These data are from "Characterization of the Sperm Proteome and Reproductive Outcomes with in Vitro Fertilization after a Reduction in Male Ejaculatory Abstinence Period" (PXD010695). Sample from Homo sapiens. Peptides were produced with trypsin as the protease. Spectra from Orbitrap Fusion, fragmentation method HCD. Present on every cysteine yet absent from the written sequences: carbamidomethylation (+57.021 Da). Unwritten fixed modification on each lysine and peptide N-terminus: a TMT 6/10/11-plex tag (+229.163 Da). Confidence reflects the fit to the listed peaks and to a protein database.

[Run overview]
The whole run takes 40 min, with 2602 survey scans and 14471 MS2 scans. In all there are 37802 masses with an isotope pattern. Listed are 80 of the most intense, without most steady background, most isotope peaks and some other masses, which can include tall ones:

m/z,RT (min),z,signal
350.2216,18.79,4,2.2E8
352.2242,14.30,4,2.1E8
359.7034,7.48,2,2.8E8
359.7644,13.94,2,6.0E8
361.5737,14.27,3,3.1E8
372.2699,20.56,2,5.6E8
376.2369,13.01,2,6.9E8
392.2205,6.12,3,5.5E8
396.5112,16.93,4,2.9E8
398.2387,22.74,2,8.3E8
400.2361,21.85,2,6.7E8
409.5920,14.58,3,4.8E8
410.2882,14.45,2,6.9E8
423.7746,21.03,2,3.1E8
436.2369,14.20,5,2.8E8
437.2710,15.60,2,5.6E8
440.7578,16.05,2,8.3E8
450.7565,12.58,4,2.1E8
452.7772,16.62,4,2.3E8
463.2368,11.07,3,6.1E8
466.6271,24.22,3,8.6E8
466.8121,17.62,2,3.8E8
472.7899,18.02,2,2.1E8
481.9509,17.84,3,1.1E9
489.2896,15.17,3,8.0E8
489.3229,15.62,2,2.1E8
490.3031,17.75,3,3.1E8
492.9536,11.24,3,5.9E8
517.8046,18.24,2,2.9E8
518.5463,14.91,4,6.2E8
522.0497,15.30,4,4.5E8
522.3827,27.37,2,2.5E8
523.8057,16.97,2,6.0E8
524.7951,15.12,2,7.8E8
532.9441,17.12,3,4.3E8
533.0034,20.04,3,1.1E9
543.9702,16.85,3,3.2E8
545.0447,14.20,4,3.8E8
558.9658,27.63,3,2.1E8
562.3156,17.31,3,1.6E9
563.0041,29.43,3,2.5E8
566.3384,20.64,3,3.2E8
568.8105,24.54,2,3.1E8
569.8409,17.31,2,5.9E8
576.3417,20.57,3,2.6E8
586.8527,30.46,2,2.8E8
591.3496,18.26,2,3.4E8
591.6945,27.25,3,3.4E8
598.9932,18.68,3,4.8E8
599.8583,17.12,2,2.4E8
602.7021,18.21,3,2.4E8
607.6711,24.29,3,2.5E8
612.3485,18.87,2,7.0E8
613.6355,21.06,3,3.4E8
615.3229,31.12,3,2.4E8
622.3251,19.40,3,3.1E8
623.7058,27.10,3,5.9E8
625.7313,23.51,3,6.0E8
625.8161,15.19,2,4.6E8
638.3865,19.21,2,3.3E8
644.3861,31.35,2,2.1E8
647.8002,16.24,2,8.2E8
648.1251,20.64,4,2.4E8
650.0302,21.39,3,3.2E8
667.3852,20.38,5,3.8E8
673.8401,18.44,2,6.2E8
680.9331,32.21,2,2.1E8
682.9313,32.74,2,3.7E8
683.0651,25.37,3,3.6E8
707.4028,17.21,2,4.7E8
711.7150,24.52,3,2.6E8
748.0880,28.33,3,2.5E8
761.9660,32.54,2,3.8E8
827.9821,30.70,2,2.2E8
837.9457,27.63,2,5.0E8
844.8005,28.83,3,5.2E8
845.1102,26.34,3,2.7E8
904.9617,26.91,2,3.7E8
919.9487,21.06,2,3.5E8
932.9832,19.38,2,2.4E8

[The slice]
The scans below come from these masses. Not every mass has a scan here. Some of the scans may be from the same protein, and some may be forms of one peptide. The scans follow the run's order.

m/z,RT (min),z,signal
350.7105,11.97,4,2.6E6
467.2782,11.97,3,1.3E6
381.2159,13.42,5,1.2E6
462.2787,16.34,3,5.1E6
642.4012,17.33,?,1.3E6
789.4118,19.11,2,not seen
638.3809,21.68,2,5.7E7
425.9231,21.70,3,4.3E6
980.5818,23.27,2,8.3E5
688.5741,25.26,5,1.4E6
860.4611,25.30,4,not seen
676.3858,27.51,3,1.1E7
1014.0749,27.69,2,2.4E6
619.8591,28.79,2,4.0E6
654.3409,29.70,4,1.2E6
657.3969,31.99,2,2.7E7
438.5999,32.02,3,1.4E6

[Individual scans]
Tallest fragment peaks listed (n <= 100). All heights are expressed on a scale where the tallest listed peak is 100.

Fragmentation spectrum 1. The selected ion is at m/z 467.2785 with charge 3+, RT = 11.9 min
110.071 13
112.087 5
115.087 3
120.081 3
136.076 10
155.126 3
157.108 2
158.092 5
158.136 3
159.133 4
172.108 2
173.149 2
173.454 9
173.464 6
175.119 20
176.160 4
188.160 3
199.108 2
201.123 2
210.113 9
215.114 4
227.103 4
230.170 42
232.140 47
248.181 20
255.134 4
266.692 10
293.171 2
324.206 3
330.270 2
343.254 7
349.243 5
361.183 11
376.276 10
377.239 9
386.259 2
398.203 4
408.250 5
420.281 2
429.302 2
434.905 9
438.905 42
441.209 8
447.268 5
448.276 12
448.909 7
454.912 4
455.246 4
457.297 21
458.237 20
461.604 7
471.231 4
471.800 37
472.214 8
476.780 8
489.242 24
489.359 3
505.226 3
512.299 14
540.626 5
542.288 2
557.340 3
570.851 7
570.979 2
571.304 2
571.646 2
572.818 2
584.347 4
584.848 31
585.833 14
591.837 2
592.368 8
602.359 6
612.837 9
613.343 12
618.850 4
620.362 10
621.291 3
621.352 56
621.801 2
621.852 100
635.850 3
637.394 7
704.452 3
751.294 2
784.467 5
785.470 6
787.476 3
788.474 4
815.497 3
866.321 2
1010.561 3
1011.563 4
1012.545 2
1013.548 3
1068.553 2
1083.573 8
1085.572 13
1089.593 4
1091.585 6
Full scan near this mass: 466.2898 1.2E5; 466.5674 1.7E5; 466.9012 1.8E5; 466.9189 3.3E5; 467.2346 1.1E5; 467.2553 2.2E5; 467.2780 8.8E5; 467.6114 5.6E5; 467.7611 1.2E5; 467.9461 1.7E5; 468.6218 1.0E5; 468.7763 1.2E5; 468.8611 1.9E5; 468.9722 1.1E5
Annotation: y1 +R 175.119, y2 +G 232.140, y3 +E 361.183, y4 +P 458.237, y5 +K 815.497, y5(2+) 408.250, y6(2+) +H 476.780, y7(2+) +A 512.299, b1 +F 377.239, b2 +A 448.276, b3(2+) +H 293.171, b4(2+) +K 471.800, b6(2+) +PE 584.848, y1-18 157.108, y1-17 158.092, y2-17 215.114, y4-17 441.209, a1 349.243, a2 420.281, a3 557.340, parent-17(3+) 461.604, imm(H) 110.071, imm(R-17) 112.087, imm(F) 120.081, intact tag 230.170
ID: FAHKPEGR
Conf.: 0.99

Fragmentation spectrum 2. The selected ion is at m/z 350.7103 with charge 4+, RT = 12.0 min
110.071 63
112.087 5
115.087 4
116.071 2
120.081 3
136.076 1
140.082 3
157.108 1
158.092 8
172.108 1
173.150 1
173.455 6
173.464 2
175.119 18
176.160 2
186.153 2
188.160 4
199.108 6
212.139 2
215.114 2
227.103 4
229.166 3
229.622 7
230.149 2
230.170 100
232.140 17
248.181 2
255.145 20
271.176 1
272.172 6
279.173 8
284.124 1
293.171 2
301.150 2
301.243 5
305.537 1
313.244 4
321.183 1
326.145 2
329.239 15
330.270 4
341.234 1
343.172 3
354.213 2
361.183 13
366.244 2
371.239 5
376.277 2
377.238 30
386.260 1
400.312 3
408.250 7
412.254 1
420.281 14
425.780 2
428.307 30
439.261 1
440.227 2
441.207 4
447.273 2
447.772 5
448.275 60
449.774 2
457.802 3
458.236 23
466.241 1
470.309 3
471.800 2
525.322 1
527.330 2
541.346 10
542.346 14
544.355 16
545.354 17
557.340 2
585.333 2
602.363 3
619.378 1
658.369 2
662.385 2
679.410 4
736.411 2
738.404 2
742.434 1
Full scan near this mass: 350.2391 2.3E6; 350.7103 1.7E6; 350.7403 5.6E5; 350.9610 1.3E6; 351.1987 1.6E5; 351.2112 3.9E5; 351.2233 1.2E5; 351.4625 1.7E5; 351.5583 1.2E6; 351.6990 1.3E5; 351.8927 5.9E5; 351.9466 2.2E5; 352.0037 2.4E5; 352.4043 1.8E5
The same neutral mass as scan 1, in a different charge state and at about the same time. Shared peaks include scan 1's b2, b3(2+), b4(2+), y1, y2, y3, y4 and y5(2+).
Annotation: y1 +R 175.119, y2 +G 232.140, y3 +E 361.183, y4 +P 458.236, y4(2+) 229.622, y5(2+) +K 408.250, b1 +F 377.238, b2 +A 448.275, b3 +H 585.333, b3(2+) 293.171, b4(2+) +K 471.800, y1-18 157.108, y1-17 158.092, y2-17 215.114, y3-18 343.172, y4-18 440.227, y4-17 441.207, a2 420.281, a3 557.340, internal-PE-28 199.108, internal-PE 227.103, internal-PEG 284.124, imm(H) 110.071, imm(R-17) 112.087, imm(F) 120.081, intact tag 230.170
ID: FAHKPEGR
Conf.: 0.99

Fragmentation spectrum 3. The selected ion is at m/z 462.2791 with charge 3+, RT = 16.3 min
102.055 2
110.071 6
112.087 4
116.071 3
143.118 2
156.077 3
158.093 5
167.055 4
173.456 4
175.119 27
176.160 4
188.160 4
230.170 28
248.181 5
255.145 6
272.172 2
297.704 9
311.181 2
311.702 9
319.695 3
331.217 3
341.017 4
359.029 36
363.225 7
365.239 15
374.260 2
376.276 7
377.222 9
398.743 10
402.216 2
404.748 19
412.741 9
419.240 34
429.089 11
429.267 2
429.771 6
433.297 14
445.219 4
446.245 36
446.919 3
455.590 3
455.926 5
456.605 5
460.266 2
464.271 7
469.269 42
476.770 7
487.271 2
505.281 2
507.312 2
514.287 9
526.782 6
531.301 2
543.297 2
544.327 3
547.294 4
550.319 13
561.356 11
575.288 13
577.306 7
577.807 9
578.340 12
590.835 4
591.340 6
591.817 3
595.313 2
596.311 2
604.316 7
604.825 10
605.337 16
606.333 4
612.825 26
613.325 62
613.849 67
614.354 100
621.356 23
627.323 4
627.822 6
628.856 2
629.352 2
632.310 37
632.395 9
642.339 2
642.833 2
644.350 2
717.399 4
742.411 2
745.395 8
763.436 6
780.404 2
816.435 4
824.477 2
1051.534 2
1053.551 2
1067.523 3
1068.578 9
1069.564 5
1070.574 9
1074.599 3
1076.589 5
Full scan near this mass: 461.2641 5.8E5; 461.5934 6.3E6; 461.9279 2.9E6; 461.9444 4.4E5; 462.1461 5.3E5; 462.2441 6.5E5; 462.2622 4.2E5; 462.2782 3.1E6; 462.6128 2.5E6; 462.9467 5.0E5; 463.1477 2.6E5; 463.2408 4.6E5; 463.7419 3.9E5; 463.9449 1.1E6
Annotation: -
ID: none found

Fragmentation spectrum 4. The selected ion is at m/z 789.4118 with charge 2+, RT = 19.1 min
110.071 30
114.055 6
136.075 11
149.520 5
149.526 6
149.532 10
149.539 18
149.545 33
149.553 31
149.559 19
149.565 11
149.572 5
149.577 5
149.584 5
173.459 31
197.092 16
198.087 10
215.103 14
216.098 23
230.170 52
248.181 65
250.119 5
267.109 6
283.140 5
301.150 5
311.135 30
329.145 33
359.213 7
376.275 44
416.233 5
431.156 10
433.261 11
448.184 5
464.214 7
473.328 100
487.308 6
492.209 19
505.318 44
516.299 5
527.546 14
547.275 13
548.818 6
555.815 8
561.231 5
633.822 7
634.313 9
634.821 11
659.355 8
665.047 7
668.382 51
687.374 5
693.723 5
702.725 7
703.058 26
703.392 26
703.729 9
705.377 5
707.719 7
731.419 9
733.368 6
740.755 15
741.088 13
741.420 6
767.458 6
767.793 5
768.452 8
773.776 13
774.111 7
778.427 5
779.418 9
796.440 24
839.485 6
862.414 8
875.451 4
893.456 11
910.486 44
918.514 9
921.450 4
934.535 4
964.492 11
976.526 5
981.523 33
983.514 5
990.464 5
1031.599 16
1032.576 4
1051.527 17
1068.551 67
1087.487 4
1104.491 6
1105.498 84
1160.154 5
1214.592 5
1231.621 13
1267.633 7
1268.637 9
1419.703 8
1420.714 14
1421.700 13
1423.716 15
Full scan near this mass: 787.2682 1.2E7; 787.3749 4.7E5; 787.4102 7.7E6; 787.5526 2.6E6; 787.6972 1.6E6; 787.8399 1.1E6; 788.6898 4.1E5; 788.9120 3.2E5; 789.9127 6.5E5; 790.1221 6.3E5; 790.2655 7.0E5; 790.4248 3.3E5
Annotation: y1 +K 376.275, y2 +P 473.328, b1 +E 359.213, b2 +G 416.233, b4 +W(+31.99)V 733.368, b5 +E 862.414, b6 +Q 990.464, b7 +D 1105.498, b7-18 1087.487, a4 705.377, intact tag 230.170
ID: EGW(+31.99)VEQDPK
Conf.: 0.90

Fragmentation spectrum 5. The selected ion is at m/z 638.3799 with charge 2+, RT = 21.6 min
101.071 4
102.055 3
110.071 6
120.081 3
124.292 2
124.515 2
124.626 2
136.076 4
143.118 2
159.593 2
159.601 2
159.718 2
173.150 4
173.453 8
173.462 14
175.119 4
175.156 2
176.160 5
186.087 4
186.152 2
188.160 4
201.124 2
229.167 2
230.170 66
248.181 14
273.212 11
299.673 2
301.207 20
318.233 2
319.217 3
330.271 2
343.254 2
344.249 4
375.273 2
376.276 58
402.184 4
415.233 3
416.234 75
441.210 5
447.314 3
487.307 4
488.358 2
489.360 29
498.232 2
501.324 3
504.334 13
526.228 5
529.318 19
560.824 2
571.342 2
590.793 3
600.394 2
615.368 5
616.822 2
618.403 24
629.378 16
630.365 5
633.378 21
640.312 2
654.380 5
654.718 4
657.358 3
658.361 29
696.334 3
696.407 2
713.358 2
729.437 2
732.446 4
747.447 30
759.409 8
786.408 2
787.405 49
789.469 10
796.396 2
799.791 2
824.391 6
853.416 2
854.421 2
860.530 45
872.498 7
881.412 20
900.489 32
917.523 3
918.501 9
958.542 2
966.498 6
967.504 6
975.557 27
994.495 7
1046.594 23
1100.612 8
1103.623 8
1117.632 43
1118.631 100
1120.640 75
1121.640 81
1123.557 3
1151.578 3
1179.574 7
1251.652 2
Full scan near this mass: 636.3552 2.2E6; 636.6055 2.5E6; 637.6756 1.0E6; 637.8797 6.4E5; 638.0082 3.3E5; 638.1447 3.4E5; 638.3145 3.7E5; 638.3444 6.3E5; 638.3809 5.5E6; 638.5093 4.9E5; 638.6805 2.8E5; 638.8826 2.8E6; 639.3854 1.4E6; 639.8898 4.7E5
Annotation: y1 +K 376.276, y2 +I 489.360, y3 +E 618.403, y4 +E 747.447, y5 +I 860.530, y6 +D 975.557, b1 +A 301.207, b2 +D 416.234, b3 +I 529.318, b4 +E 658.361, b5 +E 787.405, b6 +I 900.489, y3-18 600.394, y4-18 729.437, a1 273.212, a3 501.324, a4 630.365, a5 759.409, a6 872.498, parent-18(2+) 629.378, imm(E) 102.055, intact tag 230.170
ID: ADIEEIK
Conf.: 0.99

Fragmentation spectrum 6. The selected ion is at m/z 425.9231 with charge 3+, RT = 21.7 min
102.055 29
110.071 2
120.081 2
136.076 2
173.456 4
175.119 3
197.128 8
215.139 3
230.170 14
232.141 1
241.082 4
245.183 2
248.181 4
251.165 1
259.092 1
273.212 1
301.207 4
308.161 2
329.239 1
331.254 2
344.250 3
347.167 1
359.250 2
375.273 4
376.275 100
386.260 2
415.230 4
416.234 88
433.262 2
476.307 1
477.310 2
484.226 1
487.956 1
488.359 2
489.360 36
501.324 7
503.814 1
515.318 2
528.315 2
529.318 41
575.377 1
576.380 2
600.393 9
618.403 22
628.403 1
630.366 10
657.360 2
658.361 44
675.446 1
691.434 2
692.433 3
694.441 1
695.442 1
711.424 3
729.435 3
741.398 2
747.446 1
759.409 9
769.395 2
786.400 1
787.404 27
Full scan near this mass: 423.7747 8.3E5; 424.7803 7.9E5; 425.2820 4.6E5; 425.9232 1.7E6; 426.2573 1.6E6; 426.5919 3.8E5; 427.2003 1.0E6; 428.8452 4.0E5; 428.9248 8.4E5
The same neutral mass as scan 5, at another charge and at about the same time. The peaks in common include that scan's b2, b3, b4, b5, y1, y2, y3 and y4.
Annotation: y1 +K 376.275, y2 +I 489.360, y2(2+) 245.183, y3 +E 618.403, y4 +E 747.446, b1 +A 301.207, b2 +D 416.234, b3 +I 529.318, b4 +E 658.361, b5 +E 787.404, y1-17 359.250, y3-18 600.393, y4-18 729.435, b5-18 769.395, a1 273.212, a3 501.324, a4 630.366, a5 759.409, internal-EE-18 241.082, internal-EE 259.092, imm(E) 102.055, intact tag 230.170
ID: ADIEEIK
Conf.: 0.99

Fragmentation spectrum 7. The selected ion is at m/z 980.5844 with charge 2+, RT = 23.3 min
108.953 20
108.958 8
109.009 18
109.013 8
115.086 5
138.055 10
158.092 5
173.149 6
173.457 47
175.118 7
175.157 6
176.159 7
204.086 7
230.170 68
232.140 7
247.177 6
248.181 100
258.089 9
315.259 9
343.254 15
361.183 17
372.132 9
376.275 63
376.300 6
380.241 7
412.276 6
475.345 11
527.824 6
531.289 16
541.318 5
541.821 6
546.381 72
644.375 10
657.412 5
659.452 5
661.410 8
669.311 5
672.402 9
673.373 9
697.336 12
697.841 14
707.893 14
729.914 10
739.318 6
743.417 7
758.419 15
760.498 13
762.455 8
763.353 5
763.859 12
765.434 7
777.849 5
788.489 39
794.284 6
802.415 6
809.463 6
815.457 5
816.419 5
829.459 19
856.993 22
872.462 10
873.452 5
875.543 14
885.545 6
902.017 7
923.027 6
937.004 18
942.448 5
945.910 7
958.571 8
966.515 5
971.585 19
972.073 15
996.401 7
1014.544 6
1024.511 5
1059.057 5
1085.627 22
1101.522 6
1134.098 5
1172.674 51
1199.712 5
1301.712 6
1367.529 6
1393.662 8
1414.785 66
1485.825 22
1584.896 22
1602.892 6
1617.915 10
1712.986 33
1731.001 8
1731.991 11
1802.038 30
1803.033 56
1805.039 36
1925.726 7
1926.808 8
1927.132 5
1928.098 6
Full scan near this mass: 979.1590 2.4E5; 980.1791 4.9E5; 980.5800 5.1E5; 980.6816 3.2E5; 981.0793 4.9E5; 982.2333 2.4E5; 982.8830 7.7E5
Annotation: -
ID: no peptide assigned

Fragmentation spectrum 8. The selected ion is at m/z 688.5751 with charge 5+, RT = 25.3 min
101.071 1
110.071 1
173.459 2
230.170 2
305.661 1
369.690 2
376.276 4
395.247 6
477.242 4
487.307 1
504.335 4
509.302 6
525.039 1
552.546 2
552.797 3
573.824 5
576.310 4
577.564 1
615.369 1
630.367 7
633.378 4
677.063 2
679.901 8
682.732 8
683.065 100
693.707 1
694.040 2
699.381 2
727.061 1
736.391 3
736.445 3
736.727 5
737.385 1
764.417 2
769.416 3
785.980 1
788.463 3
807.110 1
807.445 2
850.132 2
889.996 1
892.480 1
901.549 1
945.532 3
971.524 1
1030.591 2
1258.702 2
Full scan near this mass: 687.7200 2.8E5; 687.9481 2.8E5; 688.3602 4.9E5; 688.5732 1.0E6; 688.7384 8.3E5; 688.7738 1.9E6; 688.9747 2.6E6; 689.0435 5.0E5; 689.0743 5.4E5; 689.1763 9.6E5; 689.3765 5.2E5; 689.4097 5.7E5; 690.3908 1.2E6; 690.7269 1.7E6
Annotation: y1 +K 376.276, y2 +Q 504.335, y3 +E 633.378, y4 +M 764.417, y5 +Q 892.480, b3(2+) +QHD 305.661, b4(2+) +Q 369.690, b11(2+) 889.996, b12(2+) +Y 971.524, b13(3+) +H 693.707, b14(3+) +Q 736.391, b15(3+) +V 769.416, b16(3+) +I 807.110, y2-17 487.307, y3-18 615.369, imm(Q) 101.071, imm(H) 110.071, intact tag 230.170, b13(3+) isotope 694.040, b14(3+) isotope 736.727, b16(3+) isotope 807.445
ID: QHDQLEAQKLEYHQVIQQMEQK
Conf.: 0.90

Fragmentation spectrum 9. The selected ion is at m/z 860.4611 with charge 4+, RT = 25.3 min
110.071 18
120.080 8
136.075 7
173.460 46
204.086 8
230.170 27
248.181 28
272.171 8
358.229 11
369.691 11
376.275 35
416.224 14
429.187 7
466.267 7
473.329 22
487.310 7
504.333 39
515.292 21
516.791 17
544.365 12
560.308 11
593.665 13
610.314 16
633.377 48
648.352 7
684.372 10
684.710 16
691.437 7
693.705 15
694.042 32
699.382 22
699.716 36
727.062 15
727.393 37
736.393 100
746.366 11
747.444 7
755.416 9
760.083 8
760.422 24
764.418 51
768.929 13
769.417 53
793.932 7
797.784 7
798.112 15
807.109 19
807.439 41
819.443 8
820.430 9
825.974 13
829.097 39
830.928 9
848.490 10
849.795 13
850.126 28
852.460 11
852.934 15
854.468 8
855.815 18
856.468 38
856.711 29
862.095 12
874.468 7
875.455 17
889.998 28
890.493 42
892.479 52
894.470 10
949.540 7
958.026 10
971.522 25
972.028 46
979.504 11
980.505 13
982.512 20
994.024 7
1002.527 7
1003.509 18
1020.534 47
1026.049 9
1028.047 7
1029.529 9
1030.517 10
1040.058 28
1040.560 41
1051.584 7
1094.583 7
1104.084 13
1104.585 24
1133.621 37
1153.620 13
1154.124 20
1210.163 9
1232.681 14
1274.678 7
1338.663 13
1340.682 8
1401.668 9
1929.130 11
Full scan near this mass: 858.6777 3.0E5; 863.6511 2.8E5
Same neutral mass as scan 8, in a different charge state and at about the same time. The peaks in common include scan 8's b14(3+), b15(3+), b16(3+), y1, y2, y3, y4 and y5.
Annotation: y1 +K 376.275, y2 +Q 504.333, y3 +E 633.377, y4 +M 764.418, y5 +Q 892.479, y6 +Q 1020.534, y7 +I 1133.621, y8 +V 1232.681, b1 +Q 358.229, b3 +HD 610.314, b4(2+) +Q 369.691, b6 +LE 980.505, b9(2+) +AQK 768.929, b11(2+) +LE 889.998, b11(3+) 593.665, b12(2+) +Y 971.522, b13(2+) +H 1040.058, b13(3+) 693.705, b14(2+) +Q 1104.084, b14(3+) 736.393, b15(2+) +V 1153.620, b15(3+) 769.417, b16(2+) +I 1210.163, b16(3+) 807.109, b17(3+) +Q 849.795, y2-17 487.310, y5-18 874.468, y5-17 875.455, y6-18 1002.527, y6-17 1003.509, b9-17(2+) 760.422, internal-YHQ 429.187, imm(H) 110.071, imm(Y) 136.075, intact tag 230.170, b13(3+) isotope 694.042, b16(3+) isotope 807.439, b17(3+) isotope 850.126, b11(2+) isotope 890.493, b12(2+) isotope 972.028, b13(2+) isotope 1040.560, b14(2+) isotope 1104.585, b15(2+) isotope 1154.124
ID: QHDQLEAQKLEYHQVIQQMEQK
Conf.: 0.99

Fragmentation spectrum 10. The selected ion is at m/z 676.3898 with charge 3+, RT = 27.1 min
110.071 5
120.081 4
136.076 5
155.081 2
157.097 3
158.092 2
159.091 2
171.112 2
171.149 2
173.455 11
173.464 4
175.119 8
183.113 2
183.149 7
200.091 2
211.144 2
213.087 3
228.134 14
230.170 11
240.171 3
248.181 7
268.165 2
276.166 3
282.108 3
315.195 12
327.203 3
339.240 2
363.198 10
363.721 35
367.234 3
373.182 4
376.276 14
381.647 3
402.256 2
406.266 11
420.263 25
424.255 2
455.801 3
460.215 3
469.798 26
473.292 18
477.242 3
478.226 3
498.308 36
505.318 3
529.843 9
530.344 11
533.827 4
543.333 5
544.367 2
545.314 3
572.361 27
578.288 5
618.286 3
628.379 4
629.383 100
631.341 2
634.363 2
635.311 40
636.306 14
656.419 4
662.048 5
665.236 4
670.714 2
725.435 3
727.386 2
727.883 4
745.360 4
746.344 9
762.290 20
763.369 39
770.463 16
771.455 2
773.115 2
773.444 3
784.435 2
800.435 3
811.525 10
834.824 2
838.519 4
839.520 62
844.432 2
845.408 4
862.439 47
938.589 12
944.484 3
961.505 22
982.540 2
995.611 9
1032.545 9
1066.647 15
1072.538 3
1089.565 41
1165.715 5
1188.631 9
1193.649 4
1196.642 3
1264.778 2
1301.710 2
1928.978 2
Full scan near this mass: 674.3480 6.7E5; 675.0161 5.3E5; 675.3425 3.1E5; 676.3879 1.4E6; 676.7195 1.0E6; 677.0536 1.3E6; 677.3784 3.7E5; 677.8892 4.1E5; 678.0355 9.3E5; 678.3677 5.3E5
Annotation: y1 +R 175.119, y2 +T 276.166, y3 +S 363.198, y4 +N 477.242, y5 +T 578.288, y6 +G 635.311, y7 +Q 763.369, y8 +V 862.439, y9 +V 961.505, y10 +A 1032.545, y11 +G 1089.565, y12 +V 1188.631, y13 +L 1301.710, b2 +TA 402.256, b3 +A 473.292, b4 +V 572.361, b5 +G 629.383, b7 +PL 839.520, b8 +V 938.589, b9 +G 995.611, b10 +A 1066.647, b11 +V 1165.715, b12 +V 1264.778, y1-17 158.092, y4-17 460.215, y6-17 618.286, y7-18 745.360, y7-17 746.344, y7-18(2+) 373.182, y8-18 844.432, y8-17 845.408, y9-17 944.484, y11-17 1072.538, a4 544.367, a7 811.525, parent-17(3+) 670.714, internal-GP 155.081, internal-VG 157.097, internal-AV 171.112, internal-PL-28 183.149, internal-PL 211.144, internal-VQ 228.134, internal-GPL 268.165, internal-VVQ 327.203, internal-VGPL 367.234, intact tag 230.170
ID: TAAVGPLVGAVVQGTNSTR
Conf.: 0.90

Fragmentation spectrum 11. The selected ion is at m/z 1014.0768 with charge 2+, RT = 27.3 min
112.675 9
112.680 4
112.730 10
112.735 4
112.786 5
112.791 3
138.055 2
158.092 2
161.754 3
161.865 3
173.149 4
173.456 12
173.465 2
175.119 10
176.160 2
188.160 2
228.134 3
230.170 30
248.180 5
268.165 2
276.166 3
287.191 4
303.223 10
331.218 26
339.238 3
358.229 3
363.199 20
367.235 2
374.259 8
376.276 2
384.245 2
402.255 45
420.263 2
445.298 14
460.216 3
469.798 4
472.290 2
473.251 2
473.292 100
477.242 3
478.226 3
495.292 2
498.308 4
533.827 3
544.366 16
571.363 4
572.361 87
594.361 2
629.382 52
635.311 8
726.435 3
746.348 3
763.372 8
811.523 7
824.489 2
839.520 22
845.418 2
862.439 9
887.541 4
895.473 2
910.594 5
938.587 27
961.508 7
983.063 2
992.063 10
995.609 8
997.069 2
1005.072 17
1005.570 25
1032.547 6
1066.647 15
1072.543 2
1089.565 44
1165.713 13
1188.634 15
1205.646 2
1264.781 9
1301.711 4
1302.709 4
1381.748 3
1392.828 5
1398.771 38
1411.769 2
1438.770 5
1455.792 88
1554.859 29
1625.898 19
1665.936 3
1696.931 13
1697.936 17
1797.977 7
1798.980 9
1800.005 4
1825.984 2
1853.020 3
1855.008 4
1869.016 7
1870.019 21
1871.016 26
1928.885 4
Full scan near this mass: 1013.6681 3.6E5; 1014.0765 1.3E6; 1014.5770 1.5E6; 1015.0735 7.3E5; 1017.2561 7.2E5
The same neutral mass as scan 10, at another charge and at about the same time. Recurring here: that scan's y6, y7, y8, y9, y10, y11, y12 and y13.
Annotation: y1 +R 175.119, y2 +T 276.166, y3 +S 363.199, y4 +N 477.242, y6 +GT 635.311, y7 +Q 763.372, y8 +V 862.439, y9 +V 961.508, y10 +A 1032.547, y11 +G 1089.565, y12 +V 1188.634, y13 +L 1301.711, y14 +P 1398.771, y15 +G 1455.792, y16 +V 1554.859, y17 +A 1625.898, y18 +A 1696.931, b1 +T 331.218, b2 +A 402.255, b3 +A 473.292, b4 +V 572.361, b5 +G 629.382, b6 +P 726.435, b7 +L 839.520, b8 +V 938.587, b9 +G 995.609, b10 +A 1066.647, b11 +V 1165.713, b12 +V 1264.781, b18 1853.020, y1-17 158.092, y4-17 460.216, y7-17 746.348, y8-17 845.418, y11-17 1072.543, y14-17 1381.748, y15-17 1438.770, b2-18 384.245, a1 303.223, a2 374.259, a3 445.298, a4 544.366, a7 811.523, a8 910.594, parent-18(2+) 1005.072, parent-17(2+) 1005.570, internal-VQ 228.134, internal-GPL 268.165, internal-VGPL 367.235, intact tag 230.170, y13 isotope 1302.709, y18 isotope 1697.936
ID: TAAVGPLVGAVVQGTNSTR
Conf.: 0.99

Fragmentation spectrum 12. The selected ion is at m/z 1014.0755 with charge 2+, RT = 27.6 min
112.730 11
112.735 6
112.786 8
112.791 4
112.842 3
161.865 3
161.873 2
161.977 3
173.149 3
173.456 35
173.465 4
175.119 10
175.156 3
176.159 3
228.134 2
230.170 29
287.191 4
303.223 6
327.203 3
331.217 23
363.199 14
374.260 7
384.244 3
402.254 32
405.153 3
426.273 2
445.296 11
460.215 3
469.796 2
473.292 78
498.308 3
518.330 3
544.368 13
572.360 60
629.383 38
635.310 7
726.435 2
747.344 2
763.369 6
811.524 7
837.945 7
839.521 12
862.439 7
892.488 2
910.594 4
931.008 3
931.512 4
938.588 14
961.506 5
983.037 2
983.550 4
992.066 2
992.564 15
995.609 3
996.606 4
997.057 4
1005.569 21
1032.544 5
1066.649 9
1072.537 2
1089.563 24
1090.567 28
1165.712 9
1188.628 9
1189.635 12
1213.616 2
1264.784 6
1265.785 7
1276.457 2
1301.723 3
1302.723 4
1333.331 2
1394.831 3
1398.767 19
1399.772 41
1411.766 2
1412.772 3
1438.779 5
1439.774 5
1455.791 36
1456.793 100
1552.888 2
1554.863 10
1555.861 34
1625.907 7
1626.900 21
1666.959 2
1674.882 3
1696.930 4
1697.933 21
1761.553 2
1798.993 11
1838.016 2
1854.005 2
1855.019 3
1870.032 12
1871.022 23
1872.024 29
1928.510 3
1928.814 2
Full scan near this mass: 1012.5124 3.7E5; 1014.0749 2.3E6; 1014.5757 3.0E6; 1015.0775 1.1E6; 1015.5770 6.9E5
Same precursor as scan 11 and at about the same time. The peaks in common include scan 11's y11, y12, y13, y14, y15, y16, y17 and y18.
Annotation: y1 +R 175.119, y3 +ST 363.199, y6 +GTN 635.310, y7 +Q 763.369, y8 +V 862.439, y9 +V 961.506, y10 +A 1032.544, y11 +G 1089.563, y12 +V 1188.628, y13 +L 1301.723, y14 +P 1398.767, y15 +G 1455.791, y16 +V 1554.863, y17 +A 1625.907, y18 +A 1696.930, b1 +T 331.217, b2 +A 402.254, b3 +A 473.292, b4 +V 572.360, b5 +G 629.383, b6 +P 726.435, b7 +L 839.521, b8 +V 938.588, b9 +G 995.609, b10 +A 1066.649, b11 +V 1165.712, b12 +V 1264.784, y4-17 460.215, y11-17 1072.537, b2-18 384.244, a1 303.223, a2 374.260, a3 445.296, a4 544.368, a7 811.524, a8 910.594, parent-17(2+) 1005.569, internal-VQ 228.134, internal-VVQ 327.203, intact tag 230.170, b9 isotope 996.606, y11 isotope 1090.567, y12 isotope 1189.635, b12 isotope 1265.785, y13 isotope 1302.723
ID: TAAVGPLVGAVVQGTNSTR
Conf.: 0.99

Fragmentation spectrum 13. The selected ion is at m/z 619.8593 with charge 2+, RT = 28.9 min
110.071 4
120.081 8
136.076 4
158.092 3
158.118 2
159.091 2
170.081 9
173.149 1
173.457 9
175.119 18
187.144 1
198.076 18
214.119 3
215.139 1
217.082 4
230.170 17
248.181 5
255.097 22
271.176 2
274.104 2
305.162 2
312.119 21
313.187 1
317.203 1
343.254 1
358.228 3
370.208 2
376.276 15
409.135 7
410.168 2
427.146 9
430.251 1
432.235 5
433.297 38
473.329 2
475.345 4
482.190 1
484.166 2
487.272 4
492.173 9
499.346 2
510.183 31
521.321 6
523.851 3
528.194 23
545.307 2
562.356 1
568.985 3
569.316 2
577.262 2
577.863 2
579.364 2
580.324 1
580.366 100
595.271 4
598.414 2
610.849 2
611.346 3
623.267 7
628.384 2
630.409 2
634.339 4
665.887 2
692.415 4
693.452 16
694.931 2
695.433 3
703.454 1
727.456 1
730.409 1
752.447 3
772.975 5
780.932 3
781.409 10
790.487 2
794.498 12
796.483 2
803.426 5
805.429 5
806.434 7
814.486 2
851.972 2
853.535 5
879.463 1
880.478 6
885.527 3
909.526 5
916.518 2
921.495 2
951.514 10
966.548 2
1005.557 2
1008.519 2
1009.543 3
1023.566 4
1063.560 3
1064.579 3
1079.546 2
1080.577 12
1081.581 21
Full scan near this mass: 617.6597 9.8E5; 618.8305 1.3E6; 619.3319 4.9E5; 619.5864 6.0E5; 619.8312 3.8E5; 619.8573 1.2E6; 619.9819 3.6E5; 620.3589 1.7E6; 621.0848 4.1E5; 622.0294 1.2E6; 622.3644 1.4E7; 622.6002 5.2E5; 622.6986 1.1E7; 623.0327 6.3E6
Annotation: y1 +R 175.119, y6 752.447, b1 +Q 358.228, b2 +E 487.272, b3 +F 634.339, b4 +F 781.409, b5 +V 880.478, b6 +A 951.514, y1-17 158.092, y2-17 271.176, parent-18(2+) 610.849, parent-17(2+) 611.346, imm(F) 120.081, intact tag 230.170
ID: QEFFVALR
Conf.: 0.90

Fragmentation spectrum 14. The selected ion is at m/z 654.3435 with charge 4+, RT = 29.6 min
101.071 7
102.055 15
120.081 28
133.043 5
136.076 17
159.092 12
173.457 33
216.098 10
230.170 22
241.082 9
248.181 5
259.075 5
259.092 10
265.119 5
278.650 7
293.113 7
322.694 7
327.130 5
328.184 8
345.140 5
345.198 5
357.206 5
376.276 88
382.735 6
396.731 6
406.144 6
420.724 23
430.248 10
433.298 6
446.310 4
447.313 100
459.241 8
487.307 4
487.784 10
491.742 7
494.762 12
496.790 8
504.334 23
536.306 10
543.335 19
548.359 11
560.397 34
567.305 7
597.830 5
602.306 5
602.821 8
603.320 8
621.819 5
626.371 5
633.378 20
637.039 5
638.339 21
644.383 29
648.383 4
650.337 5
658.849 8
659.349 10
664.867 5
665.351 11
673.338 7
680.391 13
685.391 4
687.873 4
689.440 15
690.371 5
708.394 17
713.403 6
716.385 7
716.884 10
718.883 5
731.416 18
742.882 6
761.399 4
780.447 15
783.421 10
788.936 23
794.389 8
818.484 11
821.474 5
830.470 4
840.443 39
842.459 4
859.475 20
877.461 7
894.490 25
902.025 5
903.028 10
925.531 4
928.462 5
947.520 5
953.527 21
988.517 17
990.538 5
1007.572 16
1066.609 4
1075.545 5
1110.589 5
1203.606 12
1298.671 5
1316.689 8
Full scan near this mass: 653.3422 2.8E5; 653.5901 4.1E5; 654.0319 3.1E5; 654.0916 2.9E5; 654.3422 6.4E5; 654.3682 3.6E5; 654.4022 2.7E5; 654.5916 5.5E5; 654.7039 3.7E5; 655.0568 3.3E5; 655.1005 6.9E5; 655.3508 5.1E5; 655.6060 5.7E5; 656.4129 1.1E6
Annotation: y1 +K 376.276, y2 +A 447.313, y3 +L 560.397, y4 +E 689.440, y5 +E 818.484, y6 +E 947.520, y7 +Y 1110.589, y9 +ST 1298.671, b2 +AE 430.248, b3 +L 543.335, b4 +T 644.383, b5 +S 731.416, b6 +Q 859.475, b7 +E 988.517, b8 +S 1075.545, b9 +Q 1203.606, b10 +I 1316.689, y11-18(2+) 761.399, b4-18 626.371, b5-18 713.403, internal-SQE-18 327.130, internal-SQE 345.140, imm(Q) 101.071, imm(E) 102.055, imm(Y) 136.076, intact tag 230.170
ID: AELTSQESQISTYEEELAK
Conf.: 0.99
Likely also present: GDGPVQGIINFEQK/3 at m/z 654.04, with b3 459.241, y2 504.334, y3 633.378, y4 780.447, b6 783.421, b7 840.443, y5 894.490, b8 953.527, y6 1007.572, b9 1066.609

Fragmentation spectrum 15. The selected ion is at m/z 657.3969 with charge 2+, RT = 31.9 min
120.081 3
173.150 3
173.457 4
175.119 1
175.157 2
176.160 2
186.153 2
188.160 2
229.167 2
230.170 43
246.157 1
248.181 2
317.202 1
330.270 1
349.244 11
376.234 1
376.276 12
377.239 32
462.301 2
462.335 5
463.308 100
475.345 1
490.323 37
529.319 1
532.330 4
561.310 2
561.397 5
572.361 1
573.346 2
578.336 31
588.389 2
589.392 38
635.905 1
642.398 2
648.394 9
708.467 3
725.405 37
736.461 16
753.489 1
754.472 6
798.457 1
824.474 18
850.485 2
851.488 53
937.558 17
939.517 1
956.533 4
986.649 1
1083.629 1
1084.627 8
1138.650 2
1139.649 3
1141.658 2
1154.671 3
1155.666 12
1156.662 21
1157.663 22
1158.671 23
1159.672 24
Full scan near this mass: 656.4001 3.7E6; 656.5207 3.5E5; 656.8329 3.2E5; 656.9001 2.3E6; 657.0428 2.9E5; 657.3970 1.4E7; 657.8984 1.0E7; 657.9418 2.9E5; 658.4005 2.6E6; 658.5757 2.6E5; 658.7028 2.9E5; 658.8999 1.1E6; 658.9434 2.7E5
Annotation: y1 +K 376.276, y2 +S 463.308, y3 +N(+0.98) 578.336, y4 +F 725.405, y5 +V 824.474, y6 +L 937.558, b1 +F 377.239, b2 +L 490.323, b3 +V 589.392, b4 +F 736.461, b5 +N(+0.98) 851.488, y3-17 561.310, a1 349.244, a3 561.397, a4 708.467, parent-18(2+) 648.394, imm(F) 120.081, intact tag 230.170
ID: FLVFN(+0.98)SK
Conf.: 0.99

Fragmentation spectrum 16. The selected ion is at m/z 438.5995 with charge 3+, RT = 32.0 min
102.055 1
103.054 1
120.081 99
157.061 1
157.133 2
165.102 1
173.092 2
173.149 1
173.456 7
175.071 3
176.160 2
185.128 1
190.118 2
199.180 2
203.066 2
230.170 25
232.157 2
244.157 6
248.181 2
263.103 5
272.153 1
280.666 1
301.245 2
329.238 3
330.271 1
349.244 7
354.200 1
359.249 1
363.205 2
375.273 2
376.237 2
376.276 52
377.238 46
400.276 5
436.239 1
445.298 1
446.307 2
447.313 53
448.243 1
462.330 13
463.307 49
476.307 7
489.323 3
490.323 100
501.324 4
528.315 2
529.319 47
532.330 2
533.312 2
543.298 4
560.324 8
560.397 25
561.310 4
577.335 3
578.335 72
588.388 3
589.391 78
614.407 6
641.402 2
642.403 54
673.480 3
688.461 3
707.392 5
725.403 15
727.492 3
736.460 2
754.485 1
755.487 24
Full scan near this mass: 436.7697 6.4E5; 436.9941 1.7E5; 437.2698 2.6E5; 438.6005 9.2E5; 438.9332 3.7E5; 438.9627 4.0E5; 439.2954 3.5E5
Same neutral mass as scan 15, at another charge and at about the same time. Recurring here: that scan's b1, b2, b3, b4, y1, y2, y3 and y4.
Annotation: y1 +K 376.276, y2 +S 463.307, y2(2+) 232.157, y3 +N(+0.98) 578.335, y4 +F 725.403, y4(2+) 363.205, b1 +F 377.238, b2 +L 490.323, b3 +V 589.391, b4 +F 736.460, y1-17 359.249, y2-18 445.298, y3-18 560.324, y3-17 561.310, y3-18(2+) 280.666, y4-18 707.392, y4-18(2+) 354.200, a1 349.244, a2 462.330, internal-N(+0.98)S-28 175.071, internal-N(+0.98)S 203.066, internal-FN(+0.98) 263.103, imm(F) 120.081, intact tag 230.170
ID: FLVFN(+0.98)SK
Conf.: 0.99

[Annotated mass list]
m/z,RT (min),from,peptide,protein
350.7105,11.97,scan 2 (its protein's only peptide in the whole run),FAHKPEGR,MTMR2 (rests on one peptide)
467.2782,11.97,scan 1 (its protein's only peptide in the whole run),FAHKPEGR,MTMR2 (rests on one peptide)
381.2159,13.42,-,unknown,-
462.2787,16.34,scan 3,unknown,-
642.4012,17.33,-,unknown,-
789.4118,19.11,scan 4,EGW(+31.99)VEQDPK,GK2 (or a close relative)
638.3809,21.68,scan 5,ADIEEIK,NUCB2
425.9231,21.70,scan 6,ADIEEIK,NUCB2
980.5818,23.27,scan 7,unknown,-
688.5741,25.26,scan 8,QHDQLEAQKLEYHQVIQQMEQK,NUCB2
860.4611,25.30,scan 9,QHDQLEAQKLEYHQVIQQMEQK,NUCB2
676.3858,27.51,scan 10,TAAVGPLVGAVVQGTNSTR,GK2
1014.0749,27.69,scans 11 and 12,TAAVGPLVGAVVQGTNSTR,GK2
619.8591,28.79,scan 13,QEFFVALR,EPS15
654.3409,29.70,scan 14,AELTSQESQISTYEEELAK,EPS15
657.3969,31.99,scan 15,FLVFN(+0.98)SK,GK2 (or a close relative)
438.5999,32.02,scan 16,FLVFN(+0.98)SK,GK2 (or a close relative)

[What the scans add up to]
- Scans 4, 10, 11, 12, 15 and 16: 3 peptides of Glycerol kinase 2 (GK2, Q14410). These scans cover residues 6-31 and 50-58 of its 553 residues. 2 of the peptides could also come from a close relative.
- Scans 5, 6, 8 and 9: 2 peptides of Nucleobindin-2 (NUCB2, P80303). These scans cover residues 78-84 and 378-399 of its 420 residues.
- Scans 13 and 14: 2 peptides of Epidermal growth factor receptor substrate 15 (EPS15, P42566). These scans cover residues 71-78 and 431-449 of its 896 residues.